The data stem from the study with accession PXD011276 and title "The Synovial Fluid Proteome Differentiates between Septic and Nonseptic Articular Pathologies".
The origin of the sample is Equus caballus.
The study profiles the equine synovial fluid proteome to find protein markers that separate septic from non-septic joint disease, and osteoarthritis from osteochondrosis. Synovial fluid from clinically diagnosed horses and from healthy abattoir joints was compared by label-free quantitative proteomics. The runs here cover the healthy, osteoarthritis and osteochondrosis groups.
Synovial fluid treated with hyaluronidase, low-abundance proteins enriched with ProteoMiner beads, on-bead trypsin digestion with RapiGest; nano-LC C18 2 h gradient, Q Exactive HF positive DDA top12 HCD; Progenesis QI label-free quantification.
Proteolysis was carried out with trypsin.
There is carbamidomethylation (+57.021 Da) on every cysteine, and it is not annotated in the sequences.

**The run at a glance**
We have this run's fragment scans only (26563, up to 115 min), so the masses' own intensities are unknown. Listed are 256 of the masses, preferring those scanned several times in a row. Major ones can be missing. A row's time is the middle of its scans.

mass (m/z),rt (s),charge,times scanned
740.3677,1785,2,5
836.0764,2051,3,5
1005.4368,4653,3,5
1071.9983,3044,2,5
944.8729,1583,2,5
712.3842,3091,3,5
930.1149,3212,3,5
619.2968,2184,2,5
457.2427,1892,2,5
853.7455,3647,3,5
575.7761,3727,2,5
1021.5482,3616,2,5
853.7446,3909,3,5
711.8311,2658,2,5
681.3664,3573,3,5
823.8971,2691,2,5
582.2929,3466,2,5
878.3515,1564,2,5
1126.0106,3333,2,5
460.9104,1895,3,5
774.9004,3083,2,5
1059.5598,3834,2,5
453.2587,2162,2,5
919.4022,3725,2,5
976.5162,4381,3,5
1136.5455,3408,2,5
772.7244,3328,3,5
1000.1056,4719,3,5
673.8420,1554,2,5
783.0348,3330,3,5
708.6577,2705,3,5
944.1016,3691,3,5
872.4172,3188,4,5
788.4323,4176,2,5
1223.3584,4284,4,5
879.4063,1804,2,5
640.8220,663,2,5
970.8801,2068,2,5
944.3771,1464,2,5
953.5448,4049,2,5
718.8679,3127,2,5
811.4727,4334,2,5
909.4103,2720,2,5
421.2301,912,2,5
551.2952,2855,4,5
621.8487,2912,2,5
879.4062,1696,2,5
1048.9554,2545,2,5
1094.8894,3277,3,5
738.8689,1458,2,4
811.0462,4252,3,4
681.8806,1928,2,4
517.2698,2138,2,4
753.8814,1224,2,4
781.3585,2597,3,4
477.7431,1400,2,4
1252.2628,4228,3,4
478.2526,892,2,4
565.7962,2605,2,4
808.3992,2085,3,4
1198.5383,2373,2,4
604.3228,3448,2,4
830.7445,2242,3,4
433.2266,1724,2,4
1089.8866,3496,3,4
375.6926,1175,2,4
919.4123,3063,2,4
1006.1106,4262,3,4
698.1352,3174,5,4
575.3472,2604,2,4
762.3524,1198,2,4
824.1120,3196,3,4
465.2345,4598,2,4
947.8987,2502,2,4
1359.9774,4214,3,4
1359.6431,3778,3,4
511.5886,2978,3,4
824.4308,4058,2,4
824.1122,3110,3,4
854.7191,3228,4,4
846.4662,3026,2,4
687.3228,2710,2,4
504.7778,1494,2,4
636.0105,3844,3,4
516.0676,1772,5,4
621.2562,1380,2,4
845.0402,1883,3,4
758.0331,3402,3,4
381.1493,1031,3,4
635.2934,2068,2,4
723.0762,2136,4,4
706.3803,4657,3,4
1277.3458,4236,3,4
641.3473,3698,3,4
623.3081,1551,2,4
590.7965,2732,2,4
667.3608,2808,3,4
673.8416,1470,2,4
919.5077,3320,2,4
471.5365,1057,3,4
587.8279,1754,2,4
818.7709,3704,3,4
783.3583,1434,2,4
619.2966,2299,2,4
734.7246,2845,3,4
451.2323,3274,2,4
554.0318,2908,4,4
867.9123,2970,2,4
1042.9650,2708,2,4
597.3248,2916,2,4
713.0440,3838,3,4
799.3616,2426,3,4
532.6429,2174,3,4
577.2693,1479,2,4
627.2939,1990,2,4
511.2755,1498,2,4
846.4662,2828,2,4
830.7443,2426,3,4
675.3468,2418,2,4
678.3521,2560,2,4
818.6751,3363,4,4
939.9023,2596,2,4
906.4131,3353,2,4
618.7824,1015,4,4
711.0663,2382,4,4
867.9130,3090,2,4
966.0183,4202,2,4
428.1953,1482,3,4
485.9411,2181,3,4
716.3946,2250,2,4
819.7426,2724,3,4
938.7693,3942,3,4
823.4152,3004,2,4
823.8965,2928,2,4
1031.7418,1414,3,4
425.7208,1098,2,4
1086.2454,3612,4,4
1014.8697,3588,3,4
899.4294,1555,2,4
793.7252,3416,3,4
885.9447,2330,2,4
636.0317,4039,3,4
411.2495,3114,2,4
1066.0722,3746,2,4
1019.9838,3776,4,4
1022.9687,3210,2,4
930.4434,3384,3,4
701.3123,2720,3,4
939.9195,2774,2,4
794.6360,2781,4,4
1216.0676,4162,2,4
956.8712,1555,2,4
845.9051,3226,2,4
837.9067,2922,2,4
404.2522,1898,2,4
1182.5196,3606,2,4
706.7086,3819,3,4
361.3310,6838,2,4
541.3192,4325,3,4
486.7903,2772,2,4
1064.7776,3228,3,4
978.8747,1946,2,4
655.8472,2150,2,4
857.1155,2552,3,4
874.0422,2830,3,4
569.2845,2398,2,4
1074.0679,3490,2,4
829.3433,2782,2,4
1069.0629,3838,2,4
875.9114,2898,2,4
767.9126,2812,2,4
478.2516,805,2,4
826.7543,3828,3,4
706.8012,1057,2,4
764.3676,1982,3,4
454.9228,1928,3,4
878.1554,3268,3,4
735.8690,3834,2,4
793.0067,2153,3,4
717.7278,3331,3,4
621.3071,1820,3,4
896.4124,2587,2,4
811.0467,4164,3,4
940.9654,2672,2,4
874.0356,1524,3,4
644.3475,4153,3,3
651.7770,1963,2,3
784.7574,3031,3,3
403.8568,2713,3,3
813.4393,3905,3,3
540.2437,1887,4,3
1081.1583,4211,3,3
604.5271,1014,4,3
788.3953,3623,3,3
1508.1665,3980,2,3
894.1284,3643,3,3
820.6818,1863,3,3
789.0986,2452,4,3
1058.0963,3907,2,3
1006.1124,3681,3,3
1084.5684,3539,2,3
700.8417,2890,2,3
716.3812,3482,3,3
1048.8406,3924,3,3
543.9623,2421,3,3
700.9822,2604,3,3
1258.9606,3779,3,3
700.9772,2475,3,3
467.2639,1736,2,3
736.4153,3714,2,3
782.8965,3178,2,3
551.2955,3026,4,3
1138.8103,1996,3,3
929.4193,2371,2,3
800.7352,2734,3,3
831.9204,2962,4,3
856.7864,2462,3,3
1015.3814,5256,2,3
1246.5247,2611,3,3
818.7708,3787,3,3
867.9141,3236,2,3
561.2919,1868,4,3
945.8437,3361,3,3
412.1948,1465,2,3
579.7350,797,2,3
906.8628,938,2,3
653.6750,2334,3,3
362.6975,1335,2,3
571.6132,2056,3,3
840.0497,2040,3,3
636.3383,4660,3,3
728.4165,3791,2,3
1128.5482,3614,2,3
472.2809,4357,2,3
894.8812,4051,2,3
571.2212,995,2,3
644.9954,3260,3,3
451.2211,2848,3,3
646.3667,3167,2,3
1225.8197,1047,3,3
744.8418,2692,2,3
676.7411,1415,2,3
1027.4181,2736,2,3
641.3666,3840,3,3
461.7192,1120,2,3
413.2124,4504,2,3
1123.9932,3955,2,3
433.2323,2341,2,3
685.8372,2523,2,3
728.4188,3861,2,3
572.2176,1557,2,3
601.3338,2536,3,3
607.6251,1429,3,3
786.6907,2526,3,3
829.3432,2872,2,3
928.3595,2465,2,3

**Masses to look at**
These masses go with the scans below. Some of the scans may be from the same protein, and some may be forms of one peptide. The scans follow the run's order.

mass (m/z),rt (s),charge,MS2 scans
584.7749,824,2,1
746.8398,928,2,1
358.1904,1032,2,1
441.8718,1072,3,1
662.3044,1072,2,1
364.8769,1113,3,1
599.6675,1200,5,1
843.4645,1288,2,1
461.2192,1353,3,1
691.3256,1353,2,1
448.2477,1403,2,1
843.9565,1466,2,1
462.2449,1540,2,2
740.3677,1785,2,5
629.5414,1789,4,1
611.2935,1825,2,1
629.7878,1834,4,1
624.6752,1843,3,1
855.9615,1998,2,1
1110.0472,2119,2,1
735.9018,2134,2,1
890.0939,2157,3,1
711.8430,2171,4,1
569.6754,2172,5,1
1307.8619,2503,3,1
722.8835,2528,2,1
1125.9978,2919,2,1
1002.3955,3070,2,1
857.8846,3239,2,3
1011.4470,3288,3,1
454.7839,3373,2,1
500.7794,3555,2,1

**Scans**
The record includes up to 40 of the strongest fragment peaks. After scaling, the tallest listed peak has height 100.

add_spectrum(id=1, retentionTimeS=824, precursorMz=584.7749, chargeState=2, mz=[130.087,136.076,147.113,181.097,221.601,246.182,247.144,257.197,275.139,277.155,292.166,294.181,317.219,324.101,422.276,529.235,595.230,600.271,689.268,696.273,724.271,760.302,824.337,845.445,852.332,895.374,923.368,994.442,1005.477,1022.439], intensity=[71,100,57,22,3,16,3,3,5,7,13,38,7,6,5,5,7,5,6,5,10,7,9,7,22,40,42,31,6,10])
What each peak is: 147.113 = y1+ +K | 246.182 = y2+ +V | 317.219 = y3+ +A | 845.445 = y7+ | 1005.477 = y8+ +C | 324.101 = b2+ +YC | 595.230 = b4+ +DR | 724.271 = b5+ +E | 852.332 = b6+ +Q | 923.368 = b7+ +A | 1022.439 = b8+ +V | 130.087 = y1-NH3+ | 696.273 = a5+ | 824.337 = a6+ | 895.374 = a7+ | 994.442 = a8+ | 529.235 = internal DREQ | 136.076 = Imm-Y
Assignment: YCDREQAVK 99%
Source protein: Extracellular matrix protein 1 (ECM1, F6QYS3)

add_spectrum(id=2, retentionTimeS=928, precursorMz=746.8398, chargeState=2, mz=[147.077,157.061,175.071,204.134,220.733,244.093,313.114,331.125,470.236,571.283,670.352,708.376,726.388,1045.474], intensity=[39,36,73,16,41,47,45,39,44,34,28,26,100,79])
What each peak is: 204.134 = y2+ +GK | 470.236 = y4+ +HQ[+0.9840] | 571.283 = y5+ +T | 670.352 = y6+ +V | 1045.474 = y9+ +SCQ | 175.071 = b2+ +SS | 157.061 = b2-H2O+ | 244.093 = b3-H2O+ | 331.125 = b4-H2O+ | 147.077 = a2+
Assignment: SSSSVSCQVTHQ[+0.9840]GK 85%
Source protein: Immmunoglobulin lambda light chain variable region (IGL, A0A0A1E981)

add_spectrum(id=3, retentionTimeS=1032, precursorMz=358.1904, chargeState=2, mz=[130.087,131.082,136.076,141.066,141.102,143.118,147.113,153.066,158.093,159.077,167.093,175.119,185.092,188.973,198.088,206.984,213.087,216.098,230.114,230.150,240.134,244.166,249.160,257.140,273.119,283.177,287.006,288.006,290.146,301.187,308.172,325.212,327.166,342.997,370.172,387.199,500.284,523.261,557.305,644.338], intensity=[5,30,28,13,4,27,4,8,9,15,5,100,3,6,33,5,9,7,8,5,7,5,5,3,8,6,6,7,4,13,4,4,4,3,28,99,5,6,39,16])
What each peak is: 175.119 = y1+ +R | 290.146 = y2+ +D | 387.199 = y3+ +P | 500.284 = y4+ +I | 557.305 = y5+ +G | 644.338 = y6+ +S | 159.077 = b2+ +AS | 216.098 = b3+ +G | 158.093 = y1-NH3+ | 273.119 = y2-NH3+ | 370.172 = y3-NH3+ | 141.066 = b2-H2O+ | 198.088 = b3-H2O+ | 131.082 = a2+ | 185.092 = internal PD-CO | 213.087 = internal PD
Assignment: ASGIPDR 99%
Source protein: a variant or close relative of Immmunoglobulin lambda light chain variable region (IGL, A0A0A1E981)

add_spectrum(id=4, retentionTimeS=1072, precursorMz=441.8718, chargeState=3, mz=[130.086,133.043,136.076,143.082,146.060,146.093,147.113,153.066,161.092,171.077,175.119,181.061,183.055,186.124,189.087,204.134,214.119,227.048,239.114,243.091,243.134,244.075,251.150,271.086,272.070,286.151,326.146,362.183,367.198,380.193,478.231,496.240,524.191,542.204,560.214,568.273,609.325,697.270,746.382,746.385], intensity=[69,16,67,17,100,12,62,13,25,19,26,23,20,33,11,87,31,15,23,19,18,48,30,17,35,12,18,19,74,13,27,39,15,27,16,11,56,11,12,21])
What each peak is: 147.113 = y1+ +K | 204.134 = y2+ +G | 367.198 = y3+ +Y | 496.240 = y4+ +E | 609.325 = y5+ +L | 746.382 = y6+ +H | 130.086 = y1-NH3+ | 186.124 = y2-H2O+ | 478.231 = y4-H2O+ | 271.086 = b2-H2O+ | 272.070 = b2-NH3+ | 560.214 = b5-H2O+ | 697.270 = b6-H2O+ | 161.092 = internal TS-CO | 171.077 = internal TS-H2O | 189.087 = internal TS | 239.114 = internal TH | 243.134 = internal LE | 251.150 = internal HL | 326.146 = internal STH | 362.183 = internal HLE-H2O | 380.193 = internal HLE | 133.043 = Imm-C(cam) | 136.076 = Imm-Y
Assignment: QCTSTHLEYGK 99%
Source protein: Complement factor H (CFH, F7E3H8)

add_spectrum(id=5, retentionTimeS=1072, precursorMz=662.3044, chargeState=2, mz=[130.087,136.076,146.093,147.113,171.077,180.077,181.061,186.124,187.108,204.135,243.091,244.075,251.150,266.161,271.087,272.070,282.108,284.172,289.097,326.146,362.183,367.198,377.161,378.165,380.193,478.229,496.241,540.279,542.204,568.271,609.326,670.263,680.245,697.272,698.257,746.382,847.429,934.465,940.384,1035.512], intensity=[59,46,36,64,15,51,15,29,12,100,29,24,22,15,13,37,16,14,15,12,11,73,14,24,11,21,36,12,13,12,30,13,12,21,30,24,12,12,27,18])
Same neutral mass as scan 4, at another charge and at about the same time. Shared peaks include scan 4's y1+, y2+, y3+, y4+, y5+ and y6+.
What each peak is: 147.113 = y1+ +K | 204.135 = y2+ +G | 367.198 = y3+ +Y | 496.241 = y4+ +E | 609.326 = y5+ +L | 746.382 = y6+ +H | 847.429 = y7+ +T | 934.465 = y8+ +S | 1035.512 = y9+ +T | 289.097 = b2+ +QC | 130.087 = y1-NH3+ | 186.124 = y2-H2O+ | 187.108 = y2-NH3+ | 478.229 = y4-H2O+ | 271.087 = b2-H2O+ | 272.070 = b2-NH3+ | 697.272 = b6-H2O+ | 698.257 = b6-NH3+ | 940.384 = b8-NH3+ | 251.150 = internal HL | 326.146 = internal STH | 362.183 = internal HLE-H2O | 380.193 = internal HLE | 136.076 = Imm-Y
Assignment: QCTSTHLEYGK 99%
Source protein: Complement factor H (CFH, F7E3H8)

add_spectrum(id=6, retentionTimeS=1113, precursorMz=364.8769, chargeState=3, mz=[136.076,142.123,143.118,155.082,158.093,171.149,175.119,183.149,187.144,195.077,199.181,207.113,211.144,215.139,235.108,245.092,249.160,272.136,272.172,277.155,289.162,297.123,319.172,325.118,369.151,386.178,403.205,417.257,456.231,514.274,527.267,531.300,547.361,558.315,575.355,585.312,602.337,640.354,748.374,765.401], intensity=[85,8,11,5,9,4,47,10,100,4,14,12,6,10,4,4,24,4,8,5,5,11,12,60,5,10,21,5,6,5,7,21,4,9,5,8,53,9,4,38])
What each peak is: 175.119 = y1+ +R | 417.257 = y3+ +NK | 531.300 = y4+ +N | 602.337 = y5+ +A | 765.401 = y6+ +Y | 215.139 = b2+ +TL | 158.093 = y1-NH3+ | 514.274 = y4-NH3+ | 585.312 = y5-NH3+ | 748.374 = y6-NH3+ | 187.144 = a2+ | 207.113 = internal YA-CO | 235.108 = internal YA | 249.160 = internal IY-CO | 277.155 = internal IY | 136.076 = Imm-Y
Assignment: TLIYANNKR 99%
Source protein: a variant or close relative of Immmunoglobulin lambda light chain variable region (IGL, A0A0A1E981)
Probable co-eluting peptide: M[+15.9949]PPIIAHGSR/3 at m/z 365.53, with 319.172 = y3+ | 456.231 = y4+ | 527.267 = y5+ | 640.354 = y6+

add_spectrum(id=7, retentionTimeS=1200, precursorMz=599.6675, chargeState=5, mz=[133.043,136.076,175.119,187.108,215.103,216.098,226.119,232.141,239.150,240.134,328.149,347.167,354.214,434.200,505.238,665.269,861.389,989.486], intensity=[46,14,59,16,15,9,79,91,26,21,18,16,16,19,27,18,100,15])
What each peak is: 175.119 = y1+ +R | 232.141 = y2+ +G | 347.167 = y3+ +D | 434.200 = y4+ +S | 505.238 = y5+ +A | 665.269 = y6+ +C | 861.389 = y8+ +PV | 989.486 = y9+ +K | 215.103 = b2+ +VD | 187.108 = a2+ | 226.119 = internal PQ | 354.214 = internal PQK | 133.043 = Imm-C(cam)
Assignment: VDQDKDKDCSLDCGGSPQKPVCASDGR 90%
Source protein: SPARC related modular calcium binding 2 (SMOC2, A0A9L0SNT1)

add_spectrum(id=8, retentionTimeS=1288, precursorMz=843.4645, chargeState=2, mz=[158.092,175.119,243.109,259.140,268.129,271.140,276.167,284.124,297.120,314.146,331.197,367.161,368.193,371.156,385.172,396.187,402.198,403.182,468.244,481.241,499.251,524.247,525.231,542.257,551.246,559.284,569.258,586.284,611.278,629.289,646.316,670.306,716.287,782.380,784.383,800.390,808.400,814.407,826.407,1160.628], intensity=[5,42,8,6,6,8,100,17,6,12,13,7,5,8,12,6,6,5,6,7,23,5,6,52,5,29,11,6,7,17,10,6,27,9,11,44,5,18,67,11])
What each peak is: 331.197 = y3+ +PSK | 1160.628 = y11+ | 271.140 = b3+ +VNG | 396.187 = b5-NH3+
Assignment: VNGAAISQGVQTTKPSK 60%
Source protein: a variant or close relative of Immmunoglobulin lambda light chain variable region (IGL, A0A0A1E981), if the peptide is right

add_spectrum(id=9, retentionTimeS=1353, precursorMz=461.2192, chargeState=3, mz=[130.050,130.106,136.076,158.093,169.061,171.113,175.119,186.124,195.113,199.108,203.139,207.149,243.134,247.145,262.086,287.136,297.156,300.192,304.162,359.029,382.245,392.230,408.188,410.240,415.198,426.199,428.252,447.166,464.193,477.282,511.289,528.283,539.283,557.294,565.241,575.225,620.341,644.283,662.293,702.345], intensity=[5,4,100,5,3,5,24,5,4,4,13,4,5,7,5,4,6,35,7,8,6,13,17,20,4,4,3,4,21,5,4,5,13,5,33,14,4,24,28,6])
What each peak is: 175.119 = y1+ +R | 304.162 = y2+ +E | 464.193 = y3+ +C | 565.241 = y4+ +T | 662.293 = y5+ +P | 428.252 = b4+ | 557.294 = b5+ +E | 158.093 = y1-NH3+ | 287.136 = y2-NH3+ | 447.166 = y3-NH3+ | 644.283 = y5-H2O+ | 169.061 = b2-H2O+ | 297.156 = b3-H2O+ | 410.240 = b4-H2O+ | 539.283 = b5-H2O+ | 702.345 = b6-H2O+ | 171.113 = internal PT-CO | 186.124 = internal GK | 199.108 = internal PT | 243.134 = internal LE | 262.086 = internal TC | 136.076 = Imm-Y
Assignment: EGKLEYPTCER 99%
Source protein: Complement factor H (CFH, F7E3H8)

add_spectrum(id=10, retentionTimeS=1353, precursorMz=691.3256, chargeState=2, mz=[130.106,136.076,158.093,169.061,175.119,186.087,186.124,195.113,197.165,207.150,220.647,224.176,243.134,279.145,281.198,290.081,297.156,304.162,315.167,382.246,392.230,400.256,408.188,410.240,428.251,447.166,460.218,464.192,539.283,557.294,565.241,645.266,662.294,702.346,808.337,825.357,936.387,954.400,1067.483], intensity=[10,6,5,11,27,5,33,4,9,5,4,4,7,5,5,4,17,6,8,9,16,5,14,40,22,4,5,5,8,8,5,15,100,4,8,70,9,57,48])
The same neutral mass as scan 9, in a different charge state and at about the same time. The peaks in common include that scan's b4+, b5+, y1+, y2+, y3+, y4+ and y5+.
What each peak is: 175.119 = y1+ +R | 304.162 = y2+ +E | 464.192 = y3+ +C | 565.241 = y4+ +T | 662.294 = y5+ +P | 825.357 = y6+ +Y | 954.400 = y7+ +E | 1067.483 = y8+ +L | 315.167 = b3+ +EGK | 428.251 = b4+ +L | 557.294 = b5+ +E | 158.093 = y1-NH3+ | 447.166 = y3-NH3+ | 645.266 = y5-NH3+ | 808.337 = y6-NH3+ | 936.387 = y7-H2O+ | 169.061 = b2-H2O+ | 297.156 = b3-H2O+ | 410.240 = b4-H2O+ | 539.283 = b5-H2O+ | 702.346 = b6-H2O+ | 400.256 = a4+ | 186.124 = internal GK | 243.134 = internal LE | 290.081 = internal CE | 136.076 = Imm-Y
Assignment: EGKLEYPTCER 99%
Source protein: Complement factor H (CFH, F7E3H8)

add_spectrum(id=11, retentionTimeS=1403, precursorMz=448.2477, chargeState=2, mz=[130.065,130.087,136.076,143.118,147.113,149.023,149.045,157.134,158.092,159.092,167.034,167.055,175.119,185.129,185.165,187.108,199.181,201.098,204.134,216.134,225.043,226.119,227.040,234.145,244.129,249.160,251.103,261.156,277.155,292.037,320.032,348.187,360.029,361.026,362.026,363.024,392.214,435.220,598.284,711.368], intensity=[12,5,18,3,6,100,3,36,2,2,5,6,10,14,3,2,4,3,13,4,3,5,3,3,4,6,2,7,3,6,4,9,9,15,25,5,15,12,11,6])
What each peak is: 147.113 = y1+ +K | 261.156 = y2+ +N | 348.187 = y3+ +S | 435.220 = y4+ +S | 598.284 = y5+ +Y | 711.368 = y6+ +I | 185.129 = b2+ +AL | 130.087 = y1-NH3+ | 244.129 = y2-NH3+ | 157.134 = a2+ | 136.076 = Imm-Y
Assignment: ALIYSSNK 99%
Source protein: a variant or close relative of Immmunoglobulin lambda light chain variable region (IGL, A0A0A1E981)

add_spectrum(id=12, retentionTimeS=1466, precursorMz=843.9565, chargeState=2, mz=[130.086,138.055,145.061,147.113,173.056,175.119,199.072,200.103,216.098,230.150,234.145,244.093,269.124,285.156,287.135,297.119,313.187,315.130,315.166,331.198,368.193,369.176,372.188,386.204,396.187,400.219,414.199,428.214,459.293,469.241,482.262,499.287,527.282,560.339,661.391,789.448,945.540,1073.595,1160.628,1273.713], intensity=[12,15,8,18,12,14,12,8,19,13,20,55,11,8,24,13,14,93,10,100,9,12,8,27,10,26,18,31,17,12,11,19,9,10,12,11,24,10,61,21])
What each peak is: 147.113 = y1+ +K | 234.145 = y2+ +S | 331.198 = y3+ +P | 459.293 = y4+ +K | 560.339 = y5+ +T | 661.391 = y6+ +T | 789.448 = y7+ +Q | 945.540 = y9+ +GV | 1073.595 = y10+ +Q | 1160.628 = y11+ +S | 1273.713 = y12+ +I | 414.199 = b5+ | 527.282 = b6+ +I | 130.086 = y1-NH3+ | 313.187 = y3-H2O+ | 396.187 = b5-H2O+ | 386.204 = a5+ | 499.287 = a6+ | 145.061 = internal N[+0.9840]G-CO | 173.056 = internal N[+0.9840]G | 200.103 = internal GAA | 216.098 = internal SQ | 230.150 = internal TK | 244.093 = internal N[+0.9840]GA | 285.156 = internal QGV | 315.130 = internal N[+0.9840]GAA | 372.188 = internal SQGV | 400.219 = internal AISQ
Assignment: VN[+0.9840]GAAISQGVQTTKPSK 95%
Source protein: a variant or close relative of Immmunoglobulin lambda light chain variable region (IGL, A0A0A1E981)

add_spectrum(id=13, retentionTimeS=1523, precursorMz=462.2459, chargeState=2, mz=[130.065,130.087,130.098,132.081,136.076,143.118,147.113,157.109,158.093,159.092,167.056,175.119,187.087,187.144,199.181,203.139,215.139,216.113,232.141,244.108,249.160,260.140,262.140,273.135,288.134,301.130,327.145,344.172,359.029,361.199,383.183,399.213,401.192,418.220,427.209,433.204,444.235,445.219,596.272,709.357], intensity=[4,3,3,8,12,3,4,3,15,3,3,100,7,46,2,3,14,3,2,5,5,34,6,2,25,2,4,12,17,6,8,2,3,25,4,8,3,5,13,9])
What each peak is: 147.113 = y1+ +K | 262.140 = y2+ +N[+0.9840] | 433.204 = y4+ +GN | 596.272 = y5+ +Y | 709.357 = y6+ +I | 215.139 = b2+ +TL | 130.087 = y1-NH3+ | 187.144 = a2+ | 136.076 = Imm-Y
Assignment: TLIYGNN[+0.9840]K 65%; alternatively TLIYGDNK 30%
The fragments do not clearly separate these candidates.
Source protein: Immmunoglobulin lambda light chain variable region (IGL, A0A0A1E981), if the peptide is right

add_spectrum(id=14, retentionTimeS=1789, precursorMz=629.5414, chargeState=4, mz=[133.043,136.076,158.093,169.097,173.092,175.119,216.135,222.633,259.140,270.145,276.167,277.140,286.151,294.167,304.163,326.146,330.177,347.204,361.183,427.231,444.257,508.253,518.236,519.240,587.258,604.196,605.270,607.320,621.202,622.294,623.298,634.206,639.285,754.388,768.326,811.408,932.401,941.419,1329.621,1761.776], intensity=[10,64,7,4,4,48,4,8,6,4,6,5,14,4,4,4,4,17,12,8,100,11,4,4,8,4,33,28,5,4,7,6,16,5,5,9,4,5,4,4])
What each peak is: 175.119 = y1+ +R | 276.167 = y2+ +T | 347.204 = y3+ +A | 444.257 = y4+ +P | 222.633 = y4++ | 607.320 = y5+ +Y | 304.163 = y5++ | 754.388 = y6+ +F | 811.408 = y7+ +G | 294.167 = b2+ +HR | 639.285 = b5+ +TED | 768.326 = b6+ +E | 1329.621 = b10+ | 1761.776 = b14+ | 158.093 = y1-NH3+ | 259.140 = y2-NH3+ | 330.177 = y3-NH3+ | 427.231 = y4-NH3+ | 277.140 = b2-NH3+ | 169.097 = internal PA | 173.092 = internal AT | 270.145 = internal PAT | 133.043 = Imm-C(cam) | 136.076 = Imm-Y
Assignment: HRTEDEIRYECTNGFYPATR 99%
Source protein: Complement factor H (CFH, F7E3H8)

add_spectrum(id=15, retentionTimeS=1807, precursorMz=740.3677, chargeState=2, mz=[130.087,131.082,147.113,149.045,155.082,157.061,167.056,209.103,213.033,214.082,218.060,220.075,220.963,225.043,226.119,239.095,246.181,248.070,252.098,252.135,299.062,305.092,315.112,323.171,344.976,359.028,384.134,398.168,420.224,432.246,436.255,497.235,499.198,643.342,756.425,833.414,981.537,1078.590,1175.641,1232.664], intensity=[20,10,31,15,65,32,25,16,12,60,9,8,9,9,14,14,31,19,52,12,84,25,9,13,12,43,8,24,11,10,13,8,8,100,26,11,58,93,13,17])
What each peak is: 147.113 = y1+ +K | 246.181 = y2+ +V | 432.246 = y4+ +GE | 643.342 = y6+ +PN | 756.425 = y7+ +L | 981.537 = y9+ +PQ | 1078.590 = y10+ +P | 1175.641 = y11+ +P | 1232.664 = y12+ +G | 248.070 = b2+ +SC | 305.092 = b3+ +G | 499.198 = b5+ +PP | 130.087 = y1-NH3+ | 384.134 = b4-H2O+ | 220.075 = a2+ | 155.082 = internal GP | 218.060 = internal CG | 226.119 = internal PQ | 252.135 = internal GPP | 315.112 = internal CGP | 323.171 = internal PPQ | 398.168 = internal PNGE | 420.224 = internal PPPQ | 436.255 = internal PPQL | 497.235 = internal PNGEV
Assignment: SCGPPPQLPNGEVK 99%
Source protein: Complement factor H (CFH, F7E3H8)

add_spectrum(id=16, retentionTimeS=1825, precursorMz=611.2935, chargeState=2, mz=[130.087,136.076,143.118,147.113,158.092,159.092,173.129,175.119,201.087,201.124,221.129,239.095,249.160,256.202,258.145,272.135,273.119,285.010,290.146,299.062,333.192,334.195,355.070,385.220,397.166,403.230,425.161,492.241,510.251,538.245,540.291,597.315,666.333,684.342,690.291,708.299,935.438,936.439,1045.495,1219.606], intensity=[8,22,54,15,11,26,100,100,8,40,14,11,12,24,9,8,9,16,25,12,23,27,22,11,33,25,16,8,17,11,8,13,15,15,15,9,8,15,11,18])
What each peak is: -
Assignment: unidentified

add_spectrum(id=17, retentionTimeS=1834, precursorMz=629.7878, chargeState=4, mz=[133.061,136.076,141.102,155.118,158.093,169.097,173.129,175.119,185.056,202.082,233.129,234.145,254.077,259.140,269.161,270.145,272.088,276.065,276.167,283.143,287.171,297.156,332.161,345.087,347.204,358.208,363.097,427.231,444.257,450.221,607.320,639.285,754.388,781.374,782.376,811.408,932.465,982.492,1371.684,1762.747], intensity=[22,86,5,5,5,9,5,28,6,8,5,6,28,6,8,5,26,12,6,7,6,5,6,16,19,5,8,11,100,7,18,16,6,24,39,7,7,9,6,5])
Compared with scan 14, this peptide measures about 0.99 Da heavier. Shared peaks include scan 14's b5+, y1+, y2+, y3+, y4+, y5+, y6+ and y7+. Moved by the same mass: scan 14's b14+ to 1762.747.
What each peak is: 175.119 = y1+ +R | 276.167 = y2+ +T | 347.204 = y3+ +A | 444.257 = y4+ +P | 607.320 = y5+ +Y | 754.388 = y6+ +F | 811.408 = y7+ +G | 639.285 = b5+ | 1762.747 = b14+ | 158.093 = y1-NH3+ | 259.140 = y2-NH3+ | 427.231 = y4-NH3+ | 141.102 = internal PA-CO | 169.097 = internal PA | 270.145 = internal PAT | 332.161 = internal YPA | 136.076 = Imm-Y
Assignment: HRTEDEIRYECTN[+0.9840]GFYPATR 80%
Source protein: Complement factor H (CFH, F7E3H8), if the peptide is right

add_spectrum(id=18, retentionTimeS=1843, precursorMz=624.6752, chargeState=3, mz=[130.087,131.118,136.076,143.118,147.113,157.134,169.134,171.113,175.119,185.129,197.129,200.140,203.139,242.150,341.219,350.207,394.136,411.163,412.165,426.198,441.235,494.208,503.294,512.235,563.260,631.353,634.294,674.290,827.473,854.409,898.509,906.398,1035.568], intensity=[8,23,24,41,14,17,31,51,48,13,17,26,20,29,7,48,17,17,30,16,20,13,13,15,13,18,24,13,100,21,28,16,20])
What each peak is: 175.119 = y1+ +R | 503.294 = y4+ +TIN | 631.353 = y5+ +Q | 827.473 = y7+ +PV | 898.509 = y8+ +A | 1035.568 = y9+ +H | 171.113 = b2+ +VA | 143.118 = a2+ | 426.198 = internal PVND | 563.260 = internal PVNDH | 634.294 = internal PVNDHA
Assignment: VAIQPVNDHAPVQTINR 90%
Source protein: Chondroitin sulfate proteoglycan 4 (CSPG4, F6T201)

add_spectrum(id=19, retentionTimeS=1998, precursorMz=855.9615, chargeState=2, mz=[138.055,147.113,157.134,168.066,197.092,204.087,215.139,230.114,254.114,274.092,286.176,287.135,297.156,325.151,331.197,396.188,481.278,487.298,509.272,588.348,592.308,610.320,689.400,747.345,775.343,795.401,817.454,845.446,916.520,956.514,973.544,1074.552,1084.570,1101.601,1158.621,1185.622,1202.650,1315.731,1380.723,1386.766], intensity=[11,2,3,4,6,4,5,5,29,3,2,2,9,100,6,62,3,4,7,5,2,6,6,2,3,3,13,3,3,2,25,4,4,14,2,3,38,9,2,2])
What each peak is: 147.113 = y1+ +K | 331.197 = y3+ +PS | 487.298 = y4+ +R | 588.348 = y5+ +T | 689.400 = y6+ +T | 817.454 = y7+ +Q | 916.520 = y8+ +V | 973.544 = y9+ +G | 1101.601 = y10+ +Q | 1202.650 = y11+ +T | 1315.731 = y12+ +I | 1386.766 = y13+ +A | 197.092 = b2+ +VN[-17.0265] | 254.114 = b3+ +G | 325.151 = b4+ +A | 396.188 = b5+ +A | 509.272 = b6+ +I | 610.320 = b7+ +T | 795.401 = b9+ +QG | 1380.723 = b14+ | 956.514 = y9-NH3+ | 1084.570 = y10-NH3+ | 1185.622 = y11-NH3+ | 592.308 = b7-H2O+ | 297.156 = a4+ | 481.278 = a6+ | 215.139 = internal IT | 230.114 = internal TQ | 286.176 = internal AIT | 287.135 = internal TQG
Assignment: VN[-17.0265]GAAITQGVQTTRPSK 75%
Source protein: a variant or close relative of Immmunoglobulin lambda light chain variable region (IGL, A0A0A1E981), if the peptide is right

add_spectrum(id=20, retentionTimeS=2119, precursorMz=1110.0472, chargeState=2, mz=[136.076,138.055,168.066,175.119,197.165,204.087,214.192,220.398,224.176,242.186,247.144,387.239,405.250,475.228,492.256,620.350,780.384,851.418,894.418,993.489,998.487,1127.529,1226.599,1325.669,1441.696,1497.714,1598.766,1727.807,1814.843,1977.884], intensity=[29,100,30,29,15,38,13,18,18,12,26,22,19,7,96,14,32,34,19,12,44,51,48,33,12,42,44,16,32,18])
What each peak is: 175.119 = y1+ +R | 492.256 = y4+ +PGY | 620.350 = y5+ +K | 780.384 = y6+ +C | 851.418 = y7+ +A | 998.487 = y8+ +F | 1127.529 = y9+ +E | 1226.599 = y10+ +V | 1325.669 = y11+ +V | 1497.714 = y13+ +GD | 1598.766 = y14+ +T | 1814.843 = y16+ +SE | 1977.884 = y17+ +Y | 242.186 = b2+ +KL | 405.250 = b3+ +Y | 894.418 = b8+ | 993.489 = b9+ +V | 475.228 = y4-NH3+ | 224.176 = b2-H2O+ | 387.239 = b3-H2O+ | 214.192 = a2+ | 136.076 = Imm-Y
Assignment: KLYSETGDVVEFACKPGYR 99%
Source protein: Complement factor H (CFH, F7E3H8)

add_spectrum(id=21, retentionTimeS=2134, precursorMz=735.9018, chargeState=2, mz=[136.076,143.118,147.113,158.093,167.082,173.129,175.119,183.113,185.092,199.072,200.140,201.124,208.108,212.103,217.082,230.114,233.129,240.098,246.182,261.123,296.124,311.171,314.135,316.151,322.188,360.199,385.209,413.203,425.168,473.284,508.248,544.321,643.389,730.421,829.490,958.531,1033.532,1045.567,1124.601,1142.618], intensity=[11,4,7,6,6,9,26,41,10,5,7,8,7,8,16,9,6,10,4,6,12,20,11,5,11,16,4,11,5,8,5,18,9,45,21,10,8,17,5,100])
What each peak is: 175.119 = y1+ +R | 360.199 = y3+ +GQ | 473.284 = y4+ +L | 544.321 = y5+ +A | 643.389 = y6+ +V | 730.421 = y7+ +S | 829.490 = y8+ +V | 958.531 = y9+ +E | 1045.567 = y10+ +S | 1142.618 = y11+ +P | 201.124 = b2+ +VT | 158.093 = y1-NH3+ | 1124.601 = y11-H2O+ | 183.113 = b2-H2O+ | 311.171 = b3-H2O+ | 173.129 = a2+ | 167.082 = internal PS-H2O | 185.092 = internal PS | 199.072 = internal SE-H2O | 212.103 = internal TQ-H2O | 217.082 = internal SE | 230.114 = internal TQ | 296.124 = internal PSE-H2O | 314.135 = internal PSE | 316.151 = internal SEV | 413.203 = internal PSEV
Assignment: VTQPSEVSVALGQR 99%
Source protein: a variant or close relative of Immmunoglobulin lambda light chain variable region (IGL, A0A0A1E981)

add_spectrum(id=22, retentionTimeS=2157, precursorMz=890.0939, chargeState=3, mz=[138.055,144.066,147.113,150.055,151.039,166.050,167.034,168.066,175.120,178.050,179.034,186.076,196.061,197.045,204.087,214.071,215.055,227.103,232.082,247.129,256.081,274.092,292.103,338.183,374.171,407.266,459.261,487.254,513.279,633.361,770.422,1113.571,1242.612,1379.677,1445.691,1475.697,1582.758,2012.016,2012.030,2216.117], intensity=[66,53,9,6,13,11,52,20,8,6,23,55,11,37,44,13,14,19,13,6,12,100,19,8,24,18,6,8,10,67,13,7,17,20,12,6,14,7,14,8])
What each peak is: -
Assignment: not identified

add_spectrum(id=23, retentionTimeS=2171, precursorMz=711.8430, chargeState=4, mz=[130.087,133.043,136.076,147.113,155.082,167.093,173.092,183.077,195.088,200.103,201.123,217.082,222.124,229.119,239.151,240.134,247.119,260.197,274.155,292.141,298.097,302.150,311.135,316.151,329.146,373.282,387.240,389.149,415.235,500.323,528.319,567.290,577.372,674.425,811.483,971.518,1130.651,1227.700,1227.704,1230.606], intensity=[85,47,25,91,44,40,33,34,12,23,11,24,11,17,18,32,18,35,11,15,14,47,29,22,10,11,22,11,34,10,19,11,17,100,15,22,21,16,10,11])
What each peak is: 147.113 = y1+ +K | 260.197 = y2+ +L | 373.282 = y3+ +L | 577.372 = y5+ +GF | 674.425 = y6+ +P | 811.483 = y7+ +H | 971.518 = y8+ +C | 1230.606 = y10+ +CV | 329.146 = b3+ +EAQ | 130.087 = y1-NH3+ | 183.077 = b2-H2O+ | 311.135 = b3-H2O+ | 567.290 = b5-H2O+ | 173.092 = a2+ | 155.082 = internal PG | 167.093 = internal GH-CO | 195.088 = internal GH | 200.103 = internal AQ | 201.123 = internal EV-CO | 217.082 = internal SE | 229.119 = internal EV | 292.141 = internal HPG | 298.097 = internal CH | 302.150 = internal PGF | 316.151 = internal SEV | 389.149 = internal VEC | 415.235 = internal PGFL | 528.319 = internal PGFLL | 133.043 = Imm-C(cam) | 136.076 = Imm-Y
Assignment: EAQKQEYGHSEVVECVCHPGFLLK 90%
Source protein: Complement factor H (CFH, F7E3H8)

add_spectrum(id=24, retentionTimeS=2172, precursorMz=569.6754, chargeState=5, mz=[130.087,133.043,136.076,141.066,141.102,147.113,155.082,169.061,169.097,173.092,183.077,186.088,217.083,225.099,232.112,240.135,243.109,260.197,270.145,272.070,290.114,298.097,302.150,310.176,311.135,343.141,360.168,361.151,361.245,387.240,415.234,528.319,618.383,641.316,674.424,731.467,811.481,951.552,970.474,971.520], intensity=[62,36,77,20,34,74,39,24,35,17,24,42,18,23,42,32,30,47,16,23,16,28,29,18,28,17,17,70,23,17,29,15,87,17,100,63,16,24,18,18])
Same neutral mass as scan 23, at another charge and at about the same time. The peaks in common include scan 23's y1+, y2+, y6+, y7+ and y8+.
What each peak is: 147.113 = y1+ +K | 260.197 = y2+ +L | 674.424 = y6+ | 811.481 = y7+ +H | 971.520 = y8+ +C | 130.087 = y1-NH3+ | 183.077 = b2-H2O+ | 311.135 = b3-H2O+ | 173.092 = a2+ | 302.150 = internal PGF | 415.234 = internal PGFL | 528.319 = internal PGFLL | 133.043 = Imm-C(cam) | 136.076 = Imm-Y
Assignment: EAQKQEYGHSEVVECVCHPGFLLK 60%
Source protein: Complement factor H (CFH, F7E3H8), if the peptide is right
Probable co-eluting peptide: ANGYLGTVTIK/2 at m/z 568.82, with 186.088 = b2+ | 243.109 = b3+ | 361.245 = y3+ | 618.383 = y6+ | 731.467 = y7+ | 951.552 = y9+

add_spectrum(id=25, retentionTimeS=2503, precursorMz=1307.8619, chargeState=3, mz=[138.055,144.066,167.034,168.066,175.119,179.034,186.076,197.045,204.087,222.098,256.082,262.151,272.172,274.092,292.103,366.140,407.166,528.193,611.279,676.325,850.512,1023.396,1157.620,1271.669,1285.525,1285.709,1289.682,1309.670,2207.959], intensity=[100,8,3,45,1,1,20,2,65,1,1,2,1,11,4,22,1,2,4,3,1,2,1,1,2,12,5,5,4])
What each peak is: -
Assignment: none found

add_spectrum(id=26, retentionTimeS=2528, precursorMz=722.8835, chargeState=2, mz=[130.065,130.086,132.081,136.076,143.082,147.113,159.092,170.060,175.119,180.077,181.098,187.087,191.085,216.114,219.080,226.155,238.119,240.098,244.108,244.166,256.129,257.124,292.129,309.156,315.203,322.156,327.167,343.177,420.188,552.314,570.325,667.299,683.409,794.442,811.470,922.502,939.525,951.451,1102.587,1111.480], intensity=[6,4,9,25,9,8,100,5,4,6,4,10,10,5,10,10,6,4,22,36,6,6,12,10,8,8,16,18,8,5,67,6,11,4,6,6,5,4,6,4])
What each peak is: 147.113 = y1+ +K | 244.166 = y2+ +P | 315.203 = y3+ +A | 570.325 = y6+ +PGT | 683.409 = y7+ +I | 811.470 = y8+ +Q | 939.525 = y9+ +Q | 1102.587 = y10+ +Y | 343.177 = b3+ +VGW | 130.086 = y1-NH3+ | 226.155 = y2-H2O+ | 552.314 = y6-H2O+ | 794.442 = y8-NH3+ | 922.502 = y9-NH3+ | 216.114 = internal GW-CO | 238.119 = internal PGT-H2O | 244.108 = internal GW | 256.129 = internal PGT | 257.124 = internal QQ | 292.129 = internal YQ | 327.167 = internal PGTA | 420.188 = internal YQQ | 136.076 = Imm-Y | 159.092 = Imm-W
Assignment: VGWYQQIPGTAPK 99%
Source protein: Immmunoglobulin lambda light chain variable region (IGL, A0A0A1E981)

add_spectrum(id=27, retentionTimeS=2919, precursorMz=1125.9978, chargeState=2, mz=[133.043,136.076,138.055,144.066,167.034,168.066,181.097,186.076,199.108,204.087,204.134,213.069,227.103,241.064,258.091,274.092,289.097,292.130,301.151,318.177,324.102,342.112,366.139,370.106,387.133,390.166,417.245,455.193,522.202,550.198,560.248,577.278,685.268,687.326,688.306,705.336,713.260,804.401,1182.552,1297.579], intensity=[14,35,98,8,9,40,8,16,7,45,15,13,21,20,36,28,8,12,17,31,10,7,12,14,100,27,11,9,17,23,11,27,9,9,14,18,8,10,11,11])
What each peak is: 204.134 = y2+ +GK | 318.177 = y3+ +N | 417.245 = y4+ +V | 577.278 = y5+ +C | 705.336 = y6+ +Q | 804.401 = y7+ +V | 1182.552 = y11+ | 1297.579 = y12+ +D | 258.091 = b2+ +CP | 387.133 = b3+ +E | 550.198 = b4+ +Y | 713.260 = b5+ +Y | 301.151 = y3-NH3+ | 560.248 = y5-NH3+ | 688.306 = y6-NH3+ | 133.043 = a1+ | 522.202 = a4+ | 685.268 = a5+ | 199.108 = internal PE-CO | 227.103 = internal PE | 289.097 = internal QC | 292.130 = internal YQ | 390.166 = internal PEY | 455.193 = internal YYQ | 136.076 = Imm-Y
Assignment: CPEYYQLDGSSFVQCVNGK 75%

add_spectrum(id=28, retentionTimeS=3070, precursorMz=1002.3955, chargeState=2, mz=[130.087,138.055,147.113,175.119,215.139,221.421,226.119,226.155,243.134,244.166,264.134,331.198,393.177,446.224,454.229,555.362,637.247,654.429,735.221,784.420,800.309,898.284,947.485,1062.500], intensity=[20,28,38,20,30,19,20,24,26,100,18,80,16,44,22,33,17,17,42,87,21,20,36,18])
What each peak is: -
Assignment: unassigned

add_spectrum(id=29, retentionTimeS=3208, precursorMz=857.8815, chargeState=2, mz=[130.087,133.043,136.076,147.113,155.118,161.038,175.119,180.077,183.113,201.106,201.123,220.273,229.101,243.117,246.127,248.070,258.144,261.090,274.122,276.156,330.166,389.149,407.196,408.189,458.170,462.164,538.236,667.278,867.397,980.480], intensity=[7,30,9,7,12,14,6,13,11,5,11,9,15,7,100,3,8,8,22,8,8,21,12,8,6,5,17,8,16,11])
What each peak is: 147.113 = y1+ +K | 276.156 = y2+ +E | 407.196 = y3+ +M | 538.236 = y4+ +M | 667.278 = y5+ +E | 867.397 = y7+ +SL | 980.480 = y8+ +I | 274.122 = b2+ +CL | 389.149 = b3+ +D | 130.087 = y1-NH3+ | 258.144 = y2-H2O+ | 458.170 = b4-H2O+ | 133.043 = a1+ | 246.127 = a2+ | 183.113 = internal IS-H2O | 201.123 = internal IS | 248.070 = internal SC | 261.090 = internal EM | 330.166 = internal SLE | 462.164 = internal DSCV
Assignment: CLDSCVISLEMMEK 99%
Source protein: a variant or close relative of Complement factor H (CFH, F7E3H8)

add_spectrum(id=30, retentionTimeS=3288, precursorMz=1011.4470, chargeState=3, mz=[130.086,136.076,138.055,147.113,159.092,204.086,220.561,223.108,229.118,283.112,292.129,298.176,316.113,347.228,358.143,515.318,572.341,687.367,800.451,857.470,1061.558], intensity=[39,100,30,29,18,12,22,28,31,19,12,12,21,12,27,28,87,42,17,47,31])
What each peak is: 147.113 = y1+ +K | 347.228 = y3+ +SI | 515.318 = y5+ +PA | 572.341 = y6+ +G | 687.367 = y7+ +D | 800.451 = y8+ +I | 857.470 = y9+ +G | 1061.558 = y11+ +GF | 229.118 = b2+ +LD | 130.086 = y1-NH3+ | 292.129 = internal YQ | 316.113 = internal GEE | 136.076 = Imm-Y
Assignment: LDSYQYGEEVM[+15.9949]YSCTEGFGIDGPASIK 90%
Source protein: Complement factor H (CFH, F7E3H8)

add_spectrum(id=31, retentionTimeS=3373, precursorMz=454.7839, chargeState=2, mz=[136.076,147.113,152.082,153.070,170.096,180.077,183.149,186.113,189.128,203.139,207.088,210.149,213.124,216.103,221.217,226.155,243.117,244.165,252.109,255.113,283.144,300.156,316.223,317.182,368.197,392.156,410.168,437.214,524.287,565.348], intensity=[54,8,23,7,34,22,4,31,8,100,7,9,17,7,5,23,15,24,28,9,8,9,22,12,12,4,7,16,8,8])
What each peak is: -
Assignment: unidentified

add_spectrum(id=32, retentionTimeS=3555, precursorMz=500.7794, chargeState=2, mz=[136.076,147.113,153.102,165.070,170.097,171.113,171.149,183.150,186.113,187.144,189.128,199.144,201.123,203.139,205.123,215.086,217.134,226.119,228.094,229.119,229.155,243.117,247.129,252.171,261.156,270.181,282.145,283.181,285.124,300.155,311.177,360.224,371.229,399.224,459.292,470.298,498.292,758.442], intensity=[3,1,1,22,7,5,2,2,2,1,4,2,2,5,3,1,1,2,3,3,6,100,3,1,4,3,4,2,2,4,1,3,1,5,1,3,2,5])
What each peak is: -
Assignment: no reliable match

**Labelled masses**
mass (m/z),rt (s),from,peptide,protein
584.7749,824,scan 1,YCDREQAVK,ECM1
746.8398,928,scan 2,SSSSVSCQVTHQ[+0.9840]GK,IGL
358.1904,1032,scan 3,ASGIPDR,a variant or close relative of IGL
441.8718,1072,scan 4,QCTSTHLEYGK,CFH
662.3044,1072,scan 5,QCTSTHLEYGK,CFH
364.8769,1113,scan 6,TLIYANNKR,a variant or close relative of IGL
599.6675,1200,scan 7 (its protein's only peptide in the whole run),VDQDKDKDCSLDCGGSPQKPVCASDGR,SMOC2 (rests on one peptide)
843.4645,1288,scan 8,VNGAAISQGVQTTKPSK (uncertain),"a variant or close relative of IGL, if the peptide is right"
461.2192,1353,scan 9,EGKLEYPTCER,CFH
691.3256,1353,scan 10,EGKLEYPTCER,CFH
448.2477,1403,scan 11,ALIYSSNK,a variant or close relative of IGL
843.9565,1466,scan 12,VN[+0.9840]GAAISQGVQTTKPSK,a variant or close relative of IGL
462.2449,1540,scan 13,TLIYGNN[+0.9840]K (uncertain),"IGL, if the peptide is right"
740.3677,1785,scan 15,SCGPPPQLPNGEVK,CFH
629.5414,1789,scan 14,HRTEDEIRYECTNGFYPATR,CFH
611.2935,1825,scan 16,unassigned,-
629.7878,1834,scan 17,HRTEDEIRYECTN[+0.9840]GFYPATR (uncertain),"CFH, if the peptide is right"
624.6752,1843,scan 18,VAIQPVNDHAPVQTINR,CSPG4
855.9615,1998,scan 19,VN[-17.0265]GAAITQGVQTTRPSK (uncertain),"a variant or close relative of IGL, if the peptide is right"
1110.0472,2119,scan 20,KLYSETGDVVEFACKPGYR,CFH
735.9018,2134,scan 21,VTQPSEVSVALGQR,a variant or close relative of IGL
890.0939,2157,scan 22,unassigned,-
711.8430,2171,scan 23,EAQKQEYGHSEVVECVCHPGFLLK,CFH
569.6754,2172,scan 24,EAQKQEYGHSEVVECVCHPGFLLK (uncertain),"CFH, if the peptide is right"
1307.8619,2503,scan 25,unassigned,-
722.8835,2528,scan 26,VGWYQQIPGTAPK,IGL
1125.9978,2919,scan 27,CPEYYQLDGSSFVQCVNGK (uncertain),-
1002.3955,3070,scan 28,unassigned,-
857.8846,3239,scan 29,CLDSCVISLEMMEK,a variant or close relative of CFH
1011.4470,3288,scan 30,LDSYQYGEEVM[+15.9949]YSCTEGFGIDGPASIK,CFH
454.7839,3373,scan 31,unassigned,-
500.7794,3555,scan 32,unassigned,-

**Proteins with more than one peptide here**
- Scans 2, 3, 6, 11, 12, 21 and 26: 7 peptides of Immmunoglobulin lambda light chain variable region (IGL, A0A0A1E981) or of its close relatives. Scans 8, 13 and 19 may belong here too.
- Scans 4, 5, 9, 10, 14, 15, 20, 23, 29 and 30: 8 peptides of Complement factor H (CFH, F7E3H8) or of its close relatives. Scans 17 and 24 may belong here too.